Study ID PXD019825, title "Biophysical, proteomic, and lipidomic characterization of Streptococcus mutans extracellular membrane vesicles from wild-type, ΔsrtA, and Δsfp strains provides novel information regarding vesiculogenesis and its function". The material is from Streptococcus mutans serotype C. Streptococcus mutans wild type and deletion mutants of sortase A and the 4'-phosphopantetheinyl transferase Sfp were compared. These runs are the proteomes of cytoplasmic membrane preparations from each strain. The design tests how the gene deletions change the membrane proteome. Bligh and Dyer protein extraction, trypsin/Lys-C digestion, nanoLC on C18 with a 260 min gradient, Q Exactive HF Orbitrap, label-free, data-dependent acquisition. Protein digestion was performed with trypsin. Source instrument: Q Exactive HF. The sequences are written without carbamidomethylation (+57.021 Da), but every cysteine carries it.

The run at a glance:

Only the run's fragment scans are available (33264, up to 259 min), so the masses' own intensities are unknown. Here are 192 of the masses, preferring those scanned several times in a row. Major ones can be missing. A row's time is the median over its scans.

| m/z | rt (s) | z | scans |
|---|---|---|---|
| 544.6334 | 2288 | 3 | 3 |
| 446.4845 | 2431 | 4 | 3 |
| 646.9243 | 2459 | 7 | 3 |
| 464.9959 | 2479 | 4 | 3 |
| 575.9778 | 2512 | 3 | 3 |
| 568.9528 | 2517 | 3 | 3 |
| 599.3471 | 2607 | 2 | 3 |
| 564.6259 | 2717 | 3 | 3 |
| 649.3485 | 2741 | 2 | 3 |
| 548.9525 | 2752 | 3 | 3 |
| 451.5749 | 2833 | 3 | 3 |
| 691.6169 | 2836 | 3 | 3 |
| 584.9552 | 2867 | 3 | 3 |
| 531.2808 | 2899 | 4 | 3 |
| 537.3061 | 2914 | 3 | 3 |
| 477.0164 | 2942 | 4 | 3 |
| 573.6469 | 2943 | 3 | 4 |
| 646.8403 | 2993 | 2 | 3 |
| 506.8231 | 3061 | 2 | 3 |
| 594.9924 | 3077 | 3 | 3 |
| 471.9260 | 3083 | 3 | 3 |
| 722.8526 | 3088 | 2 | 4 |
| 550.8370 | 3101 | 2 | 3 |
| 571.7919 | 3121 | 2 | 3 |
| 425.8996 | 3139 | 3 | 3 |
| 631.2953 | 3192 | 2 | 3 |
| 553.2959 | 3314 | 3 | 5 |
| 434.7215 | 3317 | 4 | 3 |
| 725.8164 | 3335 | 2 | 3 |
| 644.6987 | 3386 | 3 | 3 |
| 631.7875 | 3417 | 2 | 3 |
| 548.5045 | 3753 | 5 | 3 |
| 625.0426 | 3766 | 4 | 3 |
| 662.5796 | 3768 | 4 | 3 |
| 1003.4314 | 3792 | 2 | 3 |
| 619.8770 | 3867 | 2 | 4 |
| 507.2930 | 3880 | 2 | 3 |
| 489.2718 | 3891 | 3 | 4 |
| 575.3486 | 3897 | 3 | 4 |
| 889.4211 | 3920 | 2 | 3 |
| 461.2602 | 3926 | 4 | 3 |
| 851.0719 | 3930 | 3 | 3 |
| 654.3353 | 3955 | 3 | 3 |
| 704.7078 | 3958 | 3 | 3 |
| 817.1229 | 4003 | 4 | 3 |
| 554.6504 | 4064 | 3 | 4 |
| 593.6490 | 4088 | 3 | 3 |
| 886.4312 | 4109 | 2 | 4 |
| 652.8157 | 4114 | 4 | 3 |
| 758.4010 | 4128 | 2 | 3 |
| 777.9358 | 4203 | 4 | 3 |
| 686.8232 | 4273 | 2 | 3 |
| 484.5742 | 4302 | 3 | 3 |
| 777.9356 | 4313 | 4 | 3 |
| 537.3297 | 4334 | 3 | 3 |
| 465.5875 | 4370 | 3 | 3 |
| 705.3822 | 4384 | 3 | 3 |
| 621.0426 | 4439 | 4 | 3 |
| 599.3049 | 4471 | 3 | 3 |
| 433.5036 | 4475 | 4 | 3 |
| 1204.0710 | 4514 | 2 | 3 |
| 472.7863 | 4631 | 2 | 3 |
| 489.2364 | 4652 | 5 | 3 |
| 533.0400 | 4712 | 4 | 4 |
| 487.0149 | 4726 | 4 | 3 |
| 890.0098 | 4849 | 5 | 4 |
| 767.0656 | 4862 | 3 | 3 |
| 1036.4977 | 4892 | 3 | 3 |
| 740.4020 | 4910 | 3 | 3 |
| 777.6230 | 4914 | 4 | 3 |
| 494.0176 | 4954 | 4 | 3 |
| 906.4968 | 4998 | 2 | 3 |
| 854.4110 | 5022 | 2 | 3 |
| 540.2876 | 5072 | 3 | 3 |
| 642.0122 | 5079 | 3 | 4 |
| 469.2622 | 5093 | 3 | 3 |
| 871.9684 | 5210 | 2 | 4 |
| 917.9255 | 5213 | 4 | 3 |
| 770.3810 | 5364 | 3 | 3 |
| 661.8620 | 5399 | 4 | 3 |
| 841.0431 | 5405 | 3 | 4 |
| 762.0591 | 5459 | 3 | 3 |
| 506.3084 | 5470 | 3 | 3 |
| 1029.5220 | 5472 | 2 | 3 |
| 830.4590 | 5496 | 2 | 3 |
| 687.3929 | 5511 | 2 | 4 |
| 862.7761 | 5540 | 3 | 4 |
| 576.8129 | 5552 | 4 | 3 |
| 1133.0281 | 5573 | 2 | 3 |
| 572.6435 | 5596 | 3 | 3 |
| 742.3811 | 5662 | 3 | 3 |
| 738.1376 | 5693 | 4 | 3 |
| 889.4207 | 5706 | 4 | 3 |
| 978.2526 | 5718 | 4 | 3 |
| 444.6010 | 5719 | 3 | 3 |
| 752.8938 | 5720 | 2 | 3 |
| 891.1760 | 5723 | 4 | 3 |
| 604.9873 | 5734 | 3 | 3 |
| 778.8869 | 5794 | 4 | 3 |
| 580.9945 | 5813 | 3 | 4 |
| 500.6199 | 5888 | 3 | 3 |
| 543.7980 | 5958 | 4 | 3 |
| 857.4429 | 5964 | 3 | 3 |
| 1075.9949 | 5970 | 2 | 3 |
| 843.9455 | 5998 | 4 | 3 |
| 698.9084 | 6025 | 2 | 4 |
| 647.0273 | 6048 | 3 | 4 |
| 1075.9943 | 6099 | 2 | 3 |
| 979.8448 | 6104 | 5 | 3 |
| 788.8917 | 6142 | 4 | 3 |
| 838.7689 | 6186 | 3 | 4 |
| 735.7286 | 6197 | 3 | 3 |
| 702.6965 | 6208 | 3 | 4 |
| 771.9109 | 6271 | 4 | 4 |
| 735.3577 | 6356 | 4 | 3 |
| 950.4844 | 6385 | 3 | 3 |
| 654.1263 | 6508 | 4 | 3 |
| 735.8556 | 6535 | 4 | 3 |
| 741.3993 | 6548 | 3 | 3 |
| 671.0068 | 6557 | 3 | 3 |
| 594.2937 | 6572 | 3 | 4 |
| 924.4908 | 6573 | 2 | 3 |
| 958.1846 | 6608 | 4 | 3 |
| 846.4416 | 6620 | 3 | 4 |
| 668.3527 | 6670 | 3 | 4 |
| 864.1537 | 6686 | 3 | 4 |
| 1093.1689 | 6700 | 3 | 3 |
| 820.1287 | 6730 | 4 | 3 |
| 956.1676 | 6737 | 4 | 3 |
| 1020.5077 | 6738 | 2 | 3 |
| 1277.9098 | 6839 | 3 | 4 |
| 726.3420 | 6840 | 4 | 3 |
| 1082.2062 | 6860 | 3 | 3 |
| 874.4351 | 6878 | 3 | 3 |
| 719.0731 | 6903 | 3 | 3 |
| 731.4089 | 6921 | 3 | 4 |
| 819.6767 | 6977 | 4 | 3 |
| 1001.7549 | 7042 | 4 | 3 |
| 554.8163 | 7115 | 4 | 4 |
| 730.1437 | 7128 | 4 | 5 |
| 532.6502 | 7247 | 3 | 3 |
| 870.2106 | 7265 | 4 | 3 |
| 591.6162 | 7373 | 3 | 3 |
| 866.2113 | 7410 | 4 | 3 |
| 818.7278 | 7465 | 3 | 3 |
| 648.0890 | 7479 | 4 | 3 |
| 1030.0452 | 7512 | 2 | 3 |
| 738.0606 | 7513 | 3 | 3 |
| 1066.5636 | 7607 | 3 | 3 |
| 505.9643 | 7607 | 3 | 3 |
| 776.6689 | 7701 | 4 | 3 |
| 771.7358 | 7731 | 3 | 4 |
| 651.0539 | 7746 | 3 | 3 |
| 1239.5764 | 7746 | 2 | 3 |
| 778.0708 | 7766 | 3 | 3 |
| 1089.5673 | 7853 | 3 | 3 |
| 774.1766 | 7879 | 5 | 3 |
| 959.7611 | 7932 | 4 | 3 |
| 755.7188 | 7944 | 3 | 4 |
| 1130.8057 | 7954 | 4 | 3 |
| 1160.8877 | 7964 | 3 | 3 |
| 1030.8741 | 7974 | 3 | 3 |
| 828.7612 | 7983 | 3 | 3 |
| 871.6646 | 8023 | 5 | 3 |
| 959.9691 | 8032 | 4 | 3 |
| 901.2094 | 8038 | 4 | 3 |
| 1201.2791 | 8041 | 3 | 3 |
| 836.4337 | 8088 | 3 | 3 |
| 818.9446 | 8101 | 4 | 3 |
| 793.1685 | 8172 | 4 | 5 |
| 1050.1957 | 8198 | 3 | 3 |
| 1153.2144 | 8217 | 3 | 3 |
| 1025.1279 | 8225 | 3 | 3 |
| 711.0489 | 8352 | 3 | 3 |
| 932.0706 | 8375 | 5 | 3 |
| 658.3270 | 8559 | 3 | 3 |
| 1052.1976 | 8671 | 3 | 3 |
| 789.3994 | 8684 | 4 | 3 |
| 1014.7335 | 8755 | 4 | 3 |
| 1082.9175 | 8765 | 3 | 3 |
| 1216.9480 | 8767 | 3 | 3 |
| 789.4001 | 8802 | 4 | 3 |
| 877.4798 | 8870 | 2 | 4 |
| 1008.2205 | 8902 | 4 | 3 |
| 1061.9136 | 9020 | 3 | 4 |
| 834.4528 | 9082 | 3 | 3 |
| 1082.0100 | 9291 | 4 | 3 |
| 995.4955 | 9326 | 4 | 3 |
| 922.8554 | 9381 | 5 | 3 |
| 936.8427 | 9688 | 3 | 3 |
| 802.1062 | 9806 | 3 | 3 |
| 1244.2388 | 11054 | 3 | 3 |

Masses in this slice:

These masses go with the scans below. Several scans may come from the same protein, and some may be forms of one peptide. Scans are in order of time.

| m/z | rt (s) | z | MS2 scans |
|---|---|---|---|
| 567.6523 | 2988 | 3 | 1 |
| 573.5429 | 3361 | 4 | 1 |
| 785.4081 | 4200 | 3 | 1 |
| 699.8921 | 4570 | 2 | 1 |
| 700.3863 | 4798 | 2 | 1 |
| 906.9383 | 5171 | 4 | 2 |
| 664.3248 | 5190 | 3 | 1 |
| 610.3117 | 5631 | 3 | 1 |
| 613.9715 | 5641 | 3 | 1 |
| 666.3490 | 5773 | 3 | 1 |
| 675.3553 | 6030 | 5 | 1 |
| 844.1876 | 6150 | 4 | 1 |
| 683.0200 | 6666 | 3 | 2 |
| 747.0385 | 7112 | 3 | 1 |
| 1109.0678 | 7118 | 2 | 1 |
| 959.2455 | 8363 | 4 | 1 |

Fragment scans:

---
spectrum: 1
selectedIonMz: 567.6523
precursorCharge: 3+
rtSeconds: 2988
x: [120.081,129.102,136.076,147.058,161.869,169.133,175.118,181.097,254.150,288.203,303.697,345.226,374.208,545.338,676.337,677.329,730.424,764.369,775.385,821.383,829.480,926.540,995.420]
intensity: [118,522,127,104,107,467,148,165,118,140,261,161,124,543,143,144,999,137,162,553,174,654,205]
Peptide call: TGKIM(ox)EVPVGQSLIGR
Assignment confidence: 0.90
Protein: ATP synthase subunit alpha (atpA, P95787)
Matched peaks:
175.118 → y1
254.150 → PVG internal
345.226 → y3
545.338 → y5
676.337 → b6
730.424 → y7
829.480 → y8
926.540 → y9

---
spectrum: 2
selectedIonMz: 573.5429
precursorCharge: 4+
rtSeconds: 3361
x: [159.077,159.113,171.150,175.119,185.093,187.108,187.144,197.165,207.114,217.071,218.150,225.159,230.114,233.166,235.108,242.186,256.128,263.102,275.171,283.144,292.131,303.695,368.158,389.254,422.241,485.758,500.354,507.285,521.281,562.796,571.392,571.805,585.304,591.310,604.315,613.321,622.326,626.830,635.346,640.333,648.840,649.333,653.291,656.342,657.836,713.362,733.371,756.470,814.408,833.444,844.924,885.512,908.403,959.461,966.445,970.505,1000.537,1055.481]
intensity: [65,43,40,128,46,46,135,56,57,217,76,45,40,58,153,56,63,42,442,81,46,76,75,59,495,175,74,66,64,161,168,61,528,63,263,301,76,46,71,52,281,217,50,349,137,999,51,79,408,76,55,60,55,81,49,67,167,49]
Peptide call: KLFSVNSGHATTAYTGAYFGAK
Assignment confidence: 0.99
Protein: Mannitol-1-phosphate 5-dehydrogenase (mtlD, Q02418)
Matched peaks:
159.077 → TG internal
159.113 → SV-CO internal
187.108 → SV internal
207.114 → FS-CO internal
218.150 → y2
225.159 → b2-NH3
230.114 → TGA internal
235.108 → FS internal
242.186 → b2
275.171 → y3
292.131 → GAY internal
368.158 → YFG internal
389.254 → b3
422.241 → y4
485.758 → b9++
521.281 → b10++
562.796 → b11-H2O++
571.805 → b11++
585.304 → y5
613.321 → b12-H2O++
622.326 → b12++
648.840 → b13-H2O++
649.333 → b13-NH3++
656.342 → y6
657.836 → b13++
713.362 → y7
814.408 → y8
833.444 → b8
844.924 → b17-H2O++
959.461 → y9-H2O
970.505 → b9

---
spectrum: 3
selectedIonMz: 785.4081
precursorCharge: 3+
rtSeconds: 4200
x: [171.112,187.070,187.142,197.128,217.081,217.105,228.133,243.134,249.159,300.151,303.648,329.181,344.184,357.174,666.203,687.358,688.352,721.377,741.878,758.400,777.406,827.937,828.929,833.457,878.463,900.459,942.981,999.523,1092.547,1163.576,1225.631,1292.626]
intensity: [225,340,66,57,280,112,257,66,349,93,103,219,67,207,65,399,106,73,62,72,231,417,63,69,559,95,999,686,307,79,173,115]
Peptide call: GLGEIETTATRPVEAAAPGVMQR
Assignment confidence: 0.99
Protein: ATP synthase subunit alpha (atpA, P95787)
Matched peaks:
171.112 → b2
187.070 → GE internal
197.128 → PV internal
228.133 → b3
243.134 → EI internal
329.181 → a4
344.184 → y6++
357.174 → b4
687.358 → y6
758.400 → y7
777.406 → y15++
827.937 → y16++
878.463 → y17++
900.459 → y9
942.981 → y18++
999.523 → y19++
1092.547 → y21++
1225.631 → y12

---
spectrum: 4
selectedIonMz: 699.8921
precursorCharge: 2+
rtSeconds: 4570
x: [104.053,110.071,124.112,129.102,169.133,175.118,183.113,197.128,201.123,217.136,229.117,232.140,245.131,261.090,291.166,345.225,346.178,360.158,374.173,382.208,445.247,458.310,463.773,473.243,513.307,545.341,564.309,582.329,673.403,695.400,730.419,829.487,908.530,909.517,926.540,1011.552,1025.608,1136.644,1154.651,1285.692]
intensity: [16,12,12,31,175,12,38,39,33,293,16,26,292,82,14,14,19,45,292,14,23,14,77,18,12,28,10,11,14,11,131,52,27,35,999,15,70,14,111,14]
Compared with scan 1, the neutral mass is about 302.17 Da lighter. The peaks in common include scan 1's y1, y3, y5, y7, y8 and y9. Shifted by that mass: that scan's b6 to 374.173 (b3 here).
Peptide call: IMEVPVGQSLIGR
Assignment confidence: 0.99
Protein: ATP synthase subunit alpha (atpA, P95787)
Matched peaks:
104.053 → immonium M
169.133 → VP-CO internal
175.118 → y1
183.113 → SL-H2O internal
197.128 → VP internal
201.123 → SL internal
217.136 → a2
229.117 → EV internal
232.140 → y2
245.131 → b2
261.090 → ME internal
345.225 → y3
346.178 → a3
360.158 → MEV internal
374.173 → b3
382.208 → PVGQ internal
445.247 → a4
458.310 → y4
463.773 → y9++
473.243 → b4
513.307 → y10++
545.341 → y5
673.403 → y6
730.419 → y7
829.487 → y8
908.530 → y9-H2O
909.517 → y9-NH3
926.540 → y9
1025.608 → y10
1136.644 → y11-H2O
1154.651 → y11
1285.692 → y12

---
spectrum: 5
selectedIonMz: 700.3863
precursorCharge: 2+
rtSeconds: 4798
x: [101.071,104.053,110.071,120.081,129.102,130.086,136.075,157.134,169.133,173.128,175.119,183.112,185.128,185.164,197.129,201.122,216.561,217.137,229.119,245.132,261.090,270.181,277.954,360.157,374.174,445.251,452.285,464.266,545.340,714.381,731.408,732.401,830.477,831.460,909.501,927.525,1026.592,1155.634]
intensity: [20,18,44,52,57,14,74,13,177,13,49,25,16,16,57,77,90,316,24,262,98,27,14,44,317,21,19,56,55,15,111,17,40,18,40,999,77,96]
Against scan 4, the neutral mass is about 0.99 Da heavier. Shared peaks include that scan's b2, b3, y1 and y5. Moved by the same mass, divided by the ion's charge: that scan's y7 to 731.408, y8 to 830.477, y9 to 927.525, y9++ to 464.266, y10 to 1026.592.
Peptide call: IMEVPVGQ(deam)SLIGR
Assignment confidence: 0.95
Protein: ATP synthase subunit alpha (atpA, P95787)
Matched peaks:
104.053 → immonium M
169.133 → VP-CO internal
173.128 → SL-CO internal
175.119 → y1
183.112 → SL-H2O internal
197.129 → VP internal
201.122 → SL internal
217.137 → a2
229.119 → EV internal
245.132 → b2
261.090 → ME internal
360.157 → MEV internal
374.174 → b3
464.266 → y9++
545.340 → y5
714.381 → y7-NH3
731.408 → y7
830.477 → y8
927.525 → y9
1026.592 → y10
1155.634 → y11

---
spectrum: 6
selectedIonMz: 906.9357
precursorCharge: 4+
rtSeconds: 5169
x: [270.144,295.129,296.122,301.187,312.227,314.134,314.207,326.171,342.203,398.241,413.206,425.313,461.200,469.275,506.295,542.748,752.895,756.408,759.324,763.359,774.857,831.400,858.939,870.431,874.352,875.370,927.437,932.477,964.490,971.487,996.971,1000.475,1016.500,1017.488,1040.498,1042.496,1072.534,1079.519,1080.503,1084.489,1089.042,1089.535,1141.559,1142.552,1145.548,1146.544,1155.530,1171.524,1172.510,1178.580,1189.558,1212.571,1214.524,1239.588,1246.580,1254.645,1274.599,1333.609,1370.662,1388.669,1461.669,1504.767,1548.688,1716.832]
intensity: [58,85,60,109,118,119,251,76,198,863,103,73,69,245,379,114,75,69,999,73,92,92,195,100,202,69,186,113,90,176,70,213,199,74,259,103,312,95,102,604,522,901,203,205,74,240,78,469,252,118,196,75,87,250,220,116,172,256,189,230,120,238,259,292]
Peptide call: no reliable match

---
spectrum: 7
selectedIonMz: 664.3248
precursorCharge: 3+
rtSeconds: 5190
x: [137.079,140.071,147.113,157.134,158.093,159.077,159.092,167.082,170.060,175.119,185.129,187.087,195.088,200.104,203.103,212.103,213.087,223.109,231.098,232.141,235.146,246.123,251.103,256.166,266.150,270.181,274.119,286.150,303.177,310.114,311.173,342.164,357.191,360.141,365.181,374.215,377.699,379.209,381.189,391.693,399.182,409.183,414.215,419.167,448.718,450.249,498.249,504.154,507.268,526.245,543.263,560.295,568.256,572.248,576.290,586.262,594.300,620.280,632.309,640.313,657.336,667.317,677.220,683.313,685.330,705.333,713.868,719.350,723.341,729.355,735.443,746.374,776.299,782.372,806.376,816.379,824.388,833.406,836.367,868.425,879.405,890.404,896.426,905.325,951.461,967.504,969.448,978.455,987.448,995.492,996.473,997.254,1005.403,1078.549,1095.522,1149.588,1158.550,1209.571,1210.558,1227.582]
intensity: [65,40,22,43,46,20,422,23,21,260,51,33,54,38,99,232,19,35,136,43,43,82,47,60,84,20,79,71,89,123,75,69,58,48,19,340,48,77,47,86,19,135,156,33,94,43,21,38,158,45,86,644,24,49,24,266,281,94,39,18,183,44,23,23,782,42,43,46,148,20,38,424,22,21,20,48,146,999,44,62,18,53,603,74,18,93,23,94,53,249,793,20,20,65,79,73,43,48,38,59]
Peptide call: YIHGDVPNVYSWWAQR
Assignment confidence: 0.99
Protein: Exodeoxyribonuclease (smnA, Q9AIV4)
Matched peaks:
158.093 → y1-NH3
159.092 → immonium W
175.119 → y1
195.088 → HG internal
200.104 → AQ internal
212.103 → PN internal
223.109 → YS-CO internal
246.123 → SW-CO internal
251.103 → YS internal
274.119 → SW internal
286.150 → y2-NH3
303.177 → y2
310.114 → HGD internal
311.173 → VPN internal
357.191 → y3-NH3
365.181 → y5-NH3++
374.215 → y3
391.693 → b7++
409.183 → HGDV internal
414.215 → b3
448.718 → b8++
498.249 → b9++
543.263 → y4-NH3
560.295 → y4
568.256 → b5-H2O
586.262 → b5
657.336 → a6
667.317 → b6-H2O
685.330 → b6
729.355 → y5-NH3
746.374 → y5
782.372 → b7
816.379 → y6-NH3
833.406 → y6
868.425 → a8
879.405 → b8-NH3
896.426 → b8
967.504 → a9
978.455 → b9-NH3
995.492 → b9
996.473 → y7
1095.522 → y8
1158.550 → b10
1209.571 → y9
1227.582 → b11-H2O

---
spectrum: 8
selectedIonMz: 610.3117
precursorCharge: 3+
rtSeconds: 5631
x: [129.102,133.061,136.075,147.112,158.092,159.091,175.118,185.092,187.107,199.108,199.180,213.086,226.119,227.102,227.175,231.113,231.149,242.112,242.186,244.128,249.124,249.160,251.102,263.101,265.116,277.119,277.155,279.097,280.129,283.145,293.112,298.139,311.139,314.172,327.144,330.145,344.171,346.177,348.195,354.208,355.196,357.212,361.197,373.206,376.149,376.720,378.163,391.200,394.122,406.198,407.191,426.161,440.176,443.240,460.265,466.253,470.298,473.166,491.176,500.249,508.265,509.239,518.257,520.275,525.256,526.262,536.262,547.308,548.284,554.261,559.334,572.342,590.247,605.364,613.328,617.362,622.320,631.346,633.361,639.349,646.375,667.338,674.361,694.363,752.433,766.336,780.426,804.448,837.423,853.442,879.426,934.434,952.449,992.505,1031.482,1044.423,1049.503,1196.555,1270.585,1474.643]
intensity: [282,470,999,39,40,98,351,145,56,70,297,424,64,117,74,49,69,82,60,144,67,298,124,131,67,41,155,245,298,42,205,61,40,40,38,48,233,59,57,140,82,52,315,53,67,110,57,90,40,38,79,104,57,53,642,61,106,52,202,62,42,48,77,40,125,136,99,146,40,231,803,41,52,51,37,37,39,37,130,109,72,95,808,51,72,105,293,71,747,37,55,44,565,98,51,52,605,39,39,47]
Peptide call: ILKDYFPDYDVVWR
Assignment confidence: 0.99
Protein: Exodeoxyribonuclease (smnA, Q9AIV4)
Matched peaks:
136.075 → immonium Y
158.092 → y1-NH3
159.091 → immonium W
175.118 → y1
185.092 → PD-CO internal
199.180 → a2
213.086 → PD internal
227.175 → b2
242.186 → LK internal
244.128 → KD internal
251.102 → DY-CO internal
279.097 → DY internal
283.145 → YF-CO internal
311.139 → YF internal
314.172 → DVV internal
344.171 → y2-NH3
357.212 → LKD internal
361.197 → y2
376.149 → PDY internal
378.163 → YDV internal
394.122 → DYD internal
407.191 → KDY internal
443.240 → y3-NH3
460.265 → y3
470.298 → b4
491.176 → PDYD internal
500.249 → DVVW internal
520.275 → LKDY internal
525.256 → y8++
554.261 → KDYF internal
559.334 → y4
590.247 → PDYDV internal
605.364 → a5
633.361 → b5
674.361 → y5
752.433 → a6
780.426 → b6
837.423 → y6
934.434 → y7-H2O
952.449 → y7
992.505 → b8
1031.482 → y8-H2O
1049.503 → y8
1270.585 → b10

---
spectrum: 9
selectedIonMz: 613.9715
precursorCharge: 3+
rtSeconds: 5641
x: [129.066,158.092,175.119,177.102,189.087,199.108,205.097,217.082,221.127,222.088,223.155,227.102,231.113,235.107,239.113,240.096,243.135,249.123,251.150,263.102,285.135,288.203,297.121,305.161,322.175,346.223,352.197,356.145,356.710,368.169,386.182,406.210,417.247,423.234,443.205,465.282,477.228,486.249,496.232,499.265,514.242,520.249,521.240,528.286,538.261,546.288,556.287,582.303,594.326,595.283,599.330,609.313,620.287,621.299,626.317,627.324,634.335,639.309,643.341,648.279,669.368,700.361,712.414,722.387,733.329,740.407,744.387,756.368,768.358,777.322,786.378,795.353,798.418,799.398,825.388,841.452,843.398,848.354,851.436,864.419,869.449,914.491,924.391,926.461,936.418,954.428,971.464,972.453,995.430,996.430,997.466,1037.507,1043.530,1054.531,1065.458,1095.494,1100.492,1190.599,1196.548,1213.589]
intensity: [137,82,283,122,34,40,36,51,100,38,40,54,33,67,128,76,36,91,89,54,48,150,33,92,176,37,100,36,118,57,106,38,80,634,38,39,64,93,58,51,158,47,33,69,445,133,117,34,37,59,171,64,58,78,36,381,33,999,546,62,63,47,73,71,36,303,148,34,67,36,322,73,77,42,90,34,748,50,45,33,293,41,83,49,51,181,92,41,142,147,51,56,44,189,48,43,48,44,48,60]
Peptide call: AGFTHLLEQGFTDTFR
Assignment confidence: 0.99
Protein: Exodeoxyribonuclease (smnA, Q9AIV4)
Matched peaks:
129.066 → b2
158.092 → y1-NH3
175.119 → y1
177.102 → GF-CO internal
189.087 → TD-CO internal
205.097 → GF internal
217.082 → TD internal
221.127 → FT-CO internal
223.155 → HL-CO internal
231.113 → FT-H2O internal
239.113 → TH internal
243.135 → LE internal
249.123 → FT internal
251.150 → HL internal
305.161 → y2-NH3
352.197 → THL internal
368.169 → FTH-H2O internal
386.182 → FTH internal
406.210 → y3-NH3
423.234 → y3
443.205 → GFTH internal
465.282 → THLL internal
477.228 → y8-H2O++
486.249 → a5
496.232 → b5-H2O
499.265 → FTHL internal
514.242 → b5
520.249 → y4-H2O
521.240 → y4-NH3
538.261 → y4
599.330 → a6
609.313 → b6-H2O
621.299 → y5-H2O
627.324 → b6
639.309 → y5
712.414 → a7
740.407 → b7
786.378 → y6
825.388 → y7-H2O
841.452 → a8
843.398 → y7
851.436 → b8-H2O
869.449 → b8
954.428 → y8-NH3
971.464 → y8
1037.507 → b10-NH3
1054.531 → b10
1100.492 → y9
1196.548 → y10-NH3
1213.589 → y10
Looks chimeric with: FDFTHFEAVTPEELR, charge 3, m/z 613.30; its peaks: b2 263.102, y2 288.203, y3 417.247, y4 546.288, y5 643.341, b5 648.279, y6 744.387, y8 914.491, b7 924.391, b8 995.430, y9 1043.530, y10 1190.599

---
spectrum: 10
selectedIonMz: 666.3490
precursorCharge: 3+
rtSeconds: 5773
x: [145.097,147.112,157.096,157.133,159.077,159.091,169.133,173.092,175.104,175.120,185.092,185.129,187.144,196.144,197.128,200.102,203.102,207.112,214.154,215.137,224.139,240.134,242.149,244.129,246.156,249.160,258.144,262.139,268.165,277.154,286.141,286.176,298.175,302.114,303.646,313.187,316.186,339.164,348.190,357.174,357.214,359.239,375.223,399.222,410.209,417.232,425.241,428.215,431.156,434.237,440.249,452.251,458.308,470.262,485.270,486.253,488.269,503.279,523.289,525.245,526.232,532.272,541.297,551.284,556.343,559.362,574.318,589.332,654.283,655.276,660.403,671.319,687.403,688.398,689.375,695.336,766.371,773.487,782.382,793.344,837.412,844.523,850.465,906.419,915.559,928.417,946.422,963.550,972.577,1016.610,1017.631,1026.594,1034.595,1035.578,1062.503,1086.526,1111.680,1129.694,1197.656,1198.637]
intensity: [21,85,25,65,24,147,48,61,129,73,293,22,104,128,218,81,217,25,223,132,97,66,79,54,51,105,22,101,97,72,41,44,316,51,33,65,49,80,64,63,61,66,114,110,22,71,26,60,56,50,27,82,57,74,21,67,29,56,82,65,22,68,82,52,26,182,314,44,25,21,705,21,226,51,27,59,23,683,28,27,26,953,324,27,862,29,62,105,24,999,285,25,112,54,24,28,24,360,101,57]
Peptide call: QIWDEKYAIYLAQLDK
Assignment confidence: 0.98
Protein: Exodeoxyribonuclease (smnA, Q9AIV4)
Matched peaks:
147.112 → y1
159.091 → immonium W
214.154 → a2
224.139 → b2-H2O
242.149 → b2
244.129 → y2-H2O
262.139 → y2
313.187 → LAQ internal
348.190 → YAI internal
357.174 → QLD internal
357.214 → y3-H2O
375.223 → y3
428.215 → AQLD internal
431.156 → WDE internal
485.270 → y4-H2O
486.253 → y4-NH3
503.279 → y4
525.245 → b4-H2O
526.232 → b4-NH3
574.318 → y5
654.283 → b5-H2O
655.276 → b5-NH3
687.403 → y6
782.382 → b6-H2O
850.465 → y7
946.422 → b7-NH3
963.550 → y8
1034.595 → y9
1197.656 → y10
Looks chimeric with: TTLTAAITTVLAR, charge 2, m/z 666.40; its peaks: y1 175.120, b2 203.102, y2 246.156, b3 316.186, y3 359.239, b4 417.232, y4 458.308, b5 488.269, y6 660.403, y7 773.487, y8 844.523, y9 915.559, y10 1016.610, y11 1129.694

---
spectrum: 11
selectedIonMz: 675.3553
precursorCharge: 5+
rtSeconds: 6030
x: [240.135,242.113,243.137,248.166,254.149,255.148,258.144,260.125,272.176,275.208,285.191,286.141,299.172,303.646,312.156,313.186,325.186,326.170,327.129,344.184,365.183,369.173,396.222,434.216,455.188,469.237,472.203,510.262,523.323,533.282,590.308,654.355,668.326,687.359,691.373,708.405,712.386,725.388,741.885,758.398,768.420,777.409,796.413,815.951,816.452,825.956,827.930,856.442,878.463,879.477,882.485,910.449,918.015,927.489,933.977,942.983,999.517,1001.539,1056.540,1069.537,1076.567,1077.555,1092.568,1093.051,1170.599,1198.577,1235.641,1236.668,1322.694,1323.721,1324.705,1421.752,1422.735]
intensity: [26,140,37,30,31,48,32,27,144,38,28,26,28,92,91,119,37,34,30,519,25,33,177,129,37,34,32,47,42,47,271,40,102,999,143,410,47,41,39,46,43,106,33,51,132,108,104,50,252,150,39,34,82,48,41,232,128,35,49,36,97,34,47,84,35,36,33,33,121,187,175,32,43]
Compared with scan 3, this peptide measures about 1018.54 Da heavier. Shared peaks include that scan's y6++, y7, y15++, y16++, y17++, y18++, y19++ and y21++.
Peptide call: VVNPLGQPVDGLGEIETTATRPVEAAAPGVMQR
Assignment confidence: 0.99
Protein: ATP synthase subunit alpha (atpA, P95787)
Matched peaks:
240.135 → AAP internal
254.149 → PGV internal
285.191 → a3
286.141 → DGL internal
299.172 → LGQ internal
312.156 → PVD internal
313.186 → b3
325.186 → NPL internal
326.170 → PVE internal
344.184 → y6++
369.173 → PVDG internal
396.222 → PLGQ internal
434.216 → y3
523.323 → b5
533.282 → y4
590.308 → y5
687.359 → y6
691.373 → y13++
708.405 → b7
741.885 → y14++
758.398 → y7
768.420 → y15-H2O++
777.409 → y15++
827.930 → y16++
878.463 → y17++
933.977 → y18-H2O++
942.983 → y18++
999.517 → y19++
1001.539 → b10-H2O
1076.567 → b11
1092.568 → y21++

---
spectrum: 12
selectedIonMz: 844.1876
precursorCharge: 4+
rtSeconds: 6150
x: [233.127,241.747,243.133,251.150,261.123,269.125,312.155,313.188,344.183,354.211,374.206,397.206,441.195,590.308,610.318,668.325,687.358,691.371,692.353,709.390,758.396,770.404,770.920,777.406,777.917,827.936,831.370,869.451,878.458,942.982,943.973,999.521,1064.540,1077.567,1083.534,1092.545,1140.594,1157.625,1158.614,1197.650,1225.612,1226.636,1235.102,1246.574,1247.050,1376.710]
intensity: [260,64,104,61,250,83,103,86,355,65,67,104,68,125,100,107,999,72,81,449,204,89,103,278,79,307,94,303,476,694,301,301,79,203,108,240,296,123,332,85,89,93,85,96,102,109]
Relative to scan 11, the neutral mass is about 0.98 Da heavier. Recurring here: that scan's y7, y13++, y15++, y16++, y17++, y18++, y19++ and y21++. Shifted by that mass: scan 11's b7 to 709.390, b11 to 1077.567.
Peptide call: VVNPLGQ(deam)PVDGLGEIETTATRPVEAAAPGVMQR
Assignment confidence: 0.65
Other contenders: VVN(deam)PLGQPVDGLGEIETTATRPVEAAAPGVMQR (prob. 0.20)
Protein: ATP synthase subunit alpha (atpA, P95787)
Matched peaks (best match):
243.133 → EI internal
312.155 → PVD internal
313.188 → b3
344.183 → y6++
397.206 → PLGQ(deam) internal
441.195 → Q(deam)PVD internal
590.308 → y5
687.358 → y6
691.371 → y13++
692.353 → b7-NH3
709.390 → b7
758.396 → y7
777.406 → y15++
827.936 → y16++
869.451 → y17-H2O++
878.458 → y17++
942.982 → y18++
999.521 → y19++
1077.567 → b11
1083.534 → y21-H2O++
1092.545 → y21++
1140.594 → y22-NH3++
1225.612 → y12
1235.102 → y24++
1376.710 → b14

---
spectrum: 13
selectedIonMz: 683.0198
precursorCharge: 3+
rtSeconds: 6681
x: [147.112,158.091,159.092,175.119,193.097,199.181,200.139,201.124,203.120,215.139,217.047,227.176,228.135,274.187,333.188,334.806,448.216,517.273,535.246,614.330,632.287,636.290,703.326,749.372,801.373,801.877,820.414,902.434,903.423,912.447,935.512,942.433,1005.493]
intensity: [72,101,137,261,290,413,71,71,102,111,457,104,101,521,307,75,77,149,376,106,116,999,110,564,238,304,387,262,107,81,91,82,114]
Peptide call: LISWNIDSLNAALTSDSAR
Assignment confidence: 0.99
Protein: Exodeoxyribonuclease (smnA, Q9AIV4)
Matched peaks:
158.091 → y1-NH3
159.092 → immonium W
175.119 → y1
199.181 → a2
200.139 → NI-CO internal
201.124 → IS internal
215.139 → LT internal
227.176 → b2
228.135 → NI internal
333.188 → y3
448.216 → y4
535.246 → y5
614.330 → b5
636.290 → y6
749.372 → y7
820.414 → y8
902.434 → y17-NH3++
912.447 → b8-NH3
1005.493 → y10

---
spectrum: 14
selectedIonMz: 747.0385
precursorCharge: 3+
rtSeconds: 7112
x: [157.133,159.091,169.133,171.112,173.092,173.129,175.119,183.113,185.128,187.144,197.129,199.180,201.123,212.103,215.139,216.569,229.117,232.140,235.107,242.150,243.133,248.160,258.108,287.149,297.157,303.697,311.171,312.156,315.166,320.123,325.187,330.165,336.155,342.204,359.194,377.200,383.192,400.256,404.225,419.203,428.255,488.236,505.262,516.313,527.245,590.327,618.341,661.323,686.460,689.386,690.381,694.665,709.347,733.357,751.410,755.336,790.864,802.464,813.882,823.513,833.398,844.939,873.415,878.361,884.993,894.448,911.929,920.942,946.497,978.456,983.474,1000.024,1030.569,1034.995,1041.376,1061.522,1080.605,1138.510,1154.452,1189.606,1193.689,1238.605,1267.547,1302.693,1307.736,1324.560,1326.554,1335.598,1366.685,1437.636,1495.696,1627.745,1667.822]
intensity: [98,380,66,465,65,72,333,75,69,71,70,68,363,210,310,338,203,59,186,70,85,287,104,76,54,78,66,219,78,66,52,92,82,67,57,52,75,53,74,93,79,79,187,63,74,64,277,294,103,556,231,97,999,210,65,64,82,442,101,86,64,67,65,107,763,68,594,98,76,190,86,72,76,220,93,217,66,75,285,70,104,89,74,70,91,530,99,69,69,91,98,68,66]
Peptide call: AVLDTLMEQDADILAIQETK + a sodium ion in place of a proton (+21.982 Da) (site open)
Assignment confidence: 0.90
Protein: Exodeoxyribonuclease (smnA, Q9AIV4)
Matched peaks:
171.112 → b2
248.160 → y2
312.156 → LDT-H2O internal
330.165 → LDT internal
359.194 → y3-H2O
377.200 → y3
488.236 → y4-NH3
505.262 → y4
618.341 → y5
689.386 → y6
802.464 → y7
813.882 → y14++
873.415 → b8
911.929 → y16-H2O++
920.942 → y16++
978.456 → y17++
983.474 → b9-H2O
1030.569 → y9
1034.995 → y18++
1138.510 → b10
1238.605 → y11
1324.560 → b12
1366.685 → y12
1437.636 → b13
1495.696 → y13

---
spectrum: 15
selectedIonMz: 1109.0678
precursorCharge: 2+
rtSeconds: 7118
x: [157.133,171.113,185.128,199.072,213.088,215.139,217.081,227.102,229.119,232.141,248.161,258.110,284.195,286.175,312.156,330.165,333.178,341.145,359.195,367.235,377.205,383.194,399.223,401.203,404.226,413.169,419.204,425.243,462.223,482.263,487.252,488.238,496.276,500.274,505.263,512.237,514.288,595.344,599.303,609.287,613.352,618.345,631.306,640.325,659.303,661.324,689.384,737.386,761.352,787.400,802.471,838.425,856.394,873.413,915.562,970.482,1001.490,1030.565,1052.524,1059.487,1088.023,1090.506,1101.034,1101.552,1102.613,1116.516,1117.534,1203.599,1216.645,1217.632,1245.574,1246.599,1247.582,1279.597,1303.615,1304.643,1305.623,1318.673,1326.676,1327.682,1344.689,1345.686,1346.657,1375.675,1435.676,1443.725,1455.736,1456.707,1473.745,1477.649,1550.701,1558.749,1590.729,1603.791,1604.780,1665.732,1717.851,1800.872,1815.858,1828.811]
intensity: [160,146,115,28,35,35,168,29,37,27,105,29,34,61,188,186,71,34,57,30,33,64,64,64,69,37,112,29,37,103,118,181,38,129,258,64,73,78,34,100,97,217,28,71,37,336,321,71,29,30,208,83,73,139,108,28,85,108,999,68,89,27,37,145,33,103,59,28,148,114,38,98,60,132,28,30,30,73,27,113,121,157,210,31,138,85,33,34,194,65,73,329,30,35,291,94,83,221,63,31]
Relative to scan 14, this peptide measures about 21.97 Da lighter. Recurring here: that scan's b2, y2, y3, y4, y5, y6, y7 and y9. Moved by the same mass: scan 14's b10 to 1116.516, y11 to 1216.645, y12 to 1344.689, y13 to 1473.745.
Peptide call: AVLDTLMEQDADILAIQETK
Assignment confidence: 0.99
Protein: Exodeoxyribonuclease (smnA, Q9AIV4)
Matched peaks:
171.113 → b2
248.161 → y2
284.195 → b3
312.156 → LDT-H2O internal
330.165 → LDT internal
359.195 → y3-H2O
377.205 → y3
399.223 → b4
482.263 → b5-H2O
487.252 → y4-H2O
488.238 → y4-NH3
500.274 → b5
505.263 → y4
595.344 → b6-H2O
613.352 → b6
618.345 → y5
689.384 → y6
737.386 → y13++
802.471 → y7
915.562 → y8
1001.490 → b9
1030.565 → y9
1116.516 → b10
1216.645 → y11
1326.676 → y12-H2O
1327.682 → y12-NH3
1344.689 → y12
1345.686 → y12 isotope
1455.736 → y13-H2O
1456.707 → y13-NH3
1473.745 → y13
1604.780 → y14
1717.851 → y15
1800.872 → y16-H2O
Looks chimeric with: DFRPLLMTWWPDQETQR, charge 2, m/z 1110.05; its peaks: y3 404.226, b3 419.204, y5 661.324, y8 1059.487, y9 1245.574, b11 1443.725, y11 1477.649, b12 1558.749, y12 1590.729, b14 1815.858

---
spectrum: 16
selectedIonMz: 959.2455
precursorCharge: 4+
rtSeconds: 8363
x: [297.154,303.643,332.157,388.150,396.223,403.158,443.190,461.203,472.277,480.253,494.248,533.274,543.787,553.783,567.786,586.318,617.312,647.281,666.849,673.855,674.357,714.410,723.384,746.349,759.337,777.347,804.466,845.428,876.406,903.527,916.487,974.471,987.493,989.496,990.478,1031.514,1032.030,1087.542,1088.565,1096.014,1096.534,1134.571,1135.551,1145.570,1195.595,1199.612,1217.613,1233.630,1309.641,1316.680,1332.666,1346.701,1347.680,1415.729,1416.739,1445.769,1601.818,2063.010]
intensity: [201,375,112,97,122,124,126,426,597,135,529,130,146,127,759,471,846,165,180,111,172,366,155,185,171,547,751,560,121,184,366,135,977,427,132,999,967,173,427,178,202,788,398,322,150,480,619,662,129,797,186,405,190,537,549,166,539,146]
Peptide call: IVPAQVHEDPLFVVVEPFSEWVVETAAMKNPDLK
Assignment confidence: 0.90
Protein: Mannitol-1-phosphate 5-dehydrogenase (mtlD, Q02418)
Matched peaks:
297.154 → PAQ internal
332.157 → PFS internal
396.223 → VPAQ internal
403.158 → SEW internal
461.203 → EPFS internal
472.277 → y4
543.787 → b10++
586.318 → y5
647.281 → PFSEW internal
673.855 → b12++
674.357 → b12++ isotope
714.410 → y6
723.384 → b13++
746.349 → PFSEWV internal
916.487 → y8
974.471 → y17-NH3++
987.493 → y26+++
989.496 → b9
1031.514 → y18++
1088.565 → y10
1145.570 → y20++
1199.612 → y11-H2O
1217.613 → y11
1309.641 → y23-NH3++
1316.680 → y12
1346.701 → b12
1415.729 → y13
1416.739 → y13 isotope
1445.769 → b13
1601.818 → y14

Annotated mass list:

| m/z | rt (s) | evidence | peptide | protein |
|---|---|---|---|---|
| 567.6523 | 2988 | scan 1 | TGKIM(ox)EVPVGQSLIGR | atpA |
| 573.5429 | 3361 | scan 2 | KLFSVNSGHATTAYTGAYFGAK | mtlD |
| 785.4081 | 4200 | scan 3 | GLGEIETTATRPVEAAAPGVMQR | atpA |
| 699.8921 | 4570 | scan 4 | IMEVPVGQSLIGR | atpA |
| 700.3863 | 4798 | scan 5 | IMEVPVGQ(deam)SLIGR | atpA |
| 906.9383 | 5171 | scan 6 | unknown | - |
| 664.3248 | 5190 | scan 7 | YIHGDVPNVYSWWAQR | smnA |
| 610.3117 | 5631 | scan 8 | ILKDYFPDYDVVWR | smnA |
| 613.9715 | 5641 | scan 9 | AGFTHLLEQGFTDTFR | smnA |
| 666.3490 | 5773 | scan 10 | QIWDEKYAIYLAQLDK | smnA |
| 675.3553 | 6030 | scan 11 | VVNPLGQPVDGLGEIETTATRPVEAAAPGVMQR | atpA |
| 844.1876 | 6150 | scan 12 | VVNPLGQ(deam)PVDGLGEIETTATRPVEAAAPGVMQR (site uncertain) | atpA |
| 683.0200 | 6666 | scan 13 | LISWNIDSLNAALTSDSAR | smnA |
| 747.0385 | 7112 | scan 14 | AVLDTLMEQDADILAIQETK with a sodium ion in place of a proton (+21.982 Da); the site is not settled | smnA |
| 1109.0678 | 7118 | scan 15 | AVLDTLMEQDADILAIQETK | smnA |
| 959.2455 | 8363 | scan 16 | IVPAQVHEDPLFVVVEPFSEWVVETAAMKNPDLK | mtlD |

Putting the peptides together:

- Scans 1, 3, 4, 5, 11 and 12: 4 peptides of ATP synthase subunit alpha (atpA, P95787). These scans cover residues 91-139 of its 501 residues.
- Scans 2 and 16: 2 peptides of Mannitol-1-phosphate 5-dehydrogenase (mtlD, Q02418). These scans cover residues 163-196 and 213-234 of its 382 residues.
- Scans 7, 8, 9, 10, 13, 14 and 15: 6 peptides of Exodeoxyribonuclease (smnA, Q9AIV4). These scans cover residues 3-21, 27-46, 59-72, 143-158 and 195-226 of its 275 residues.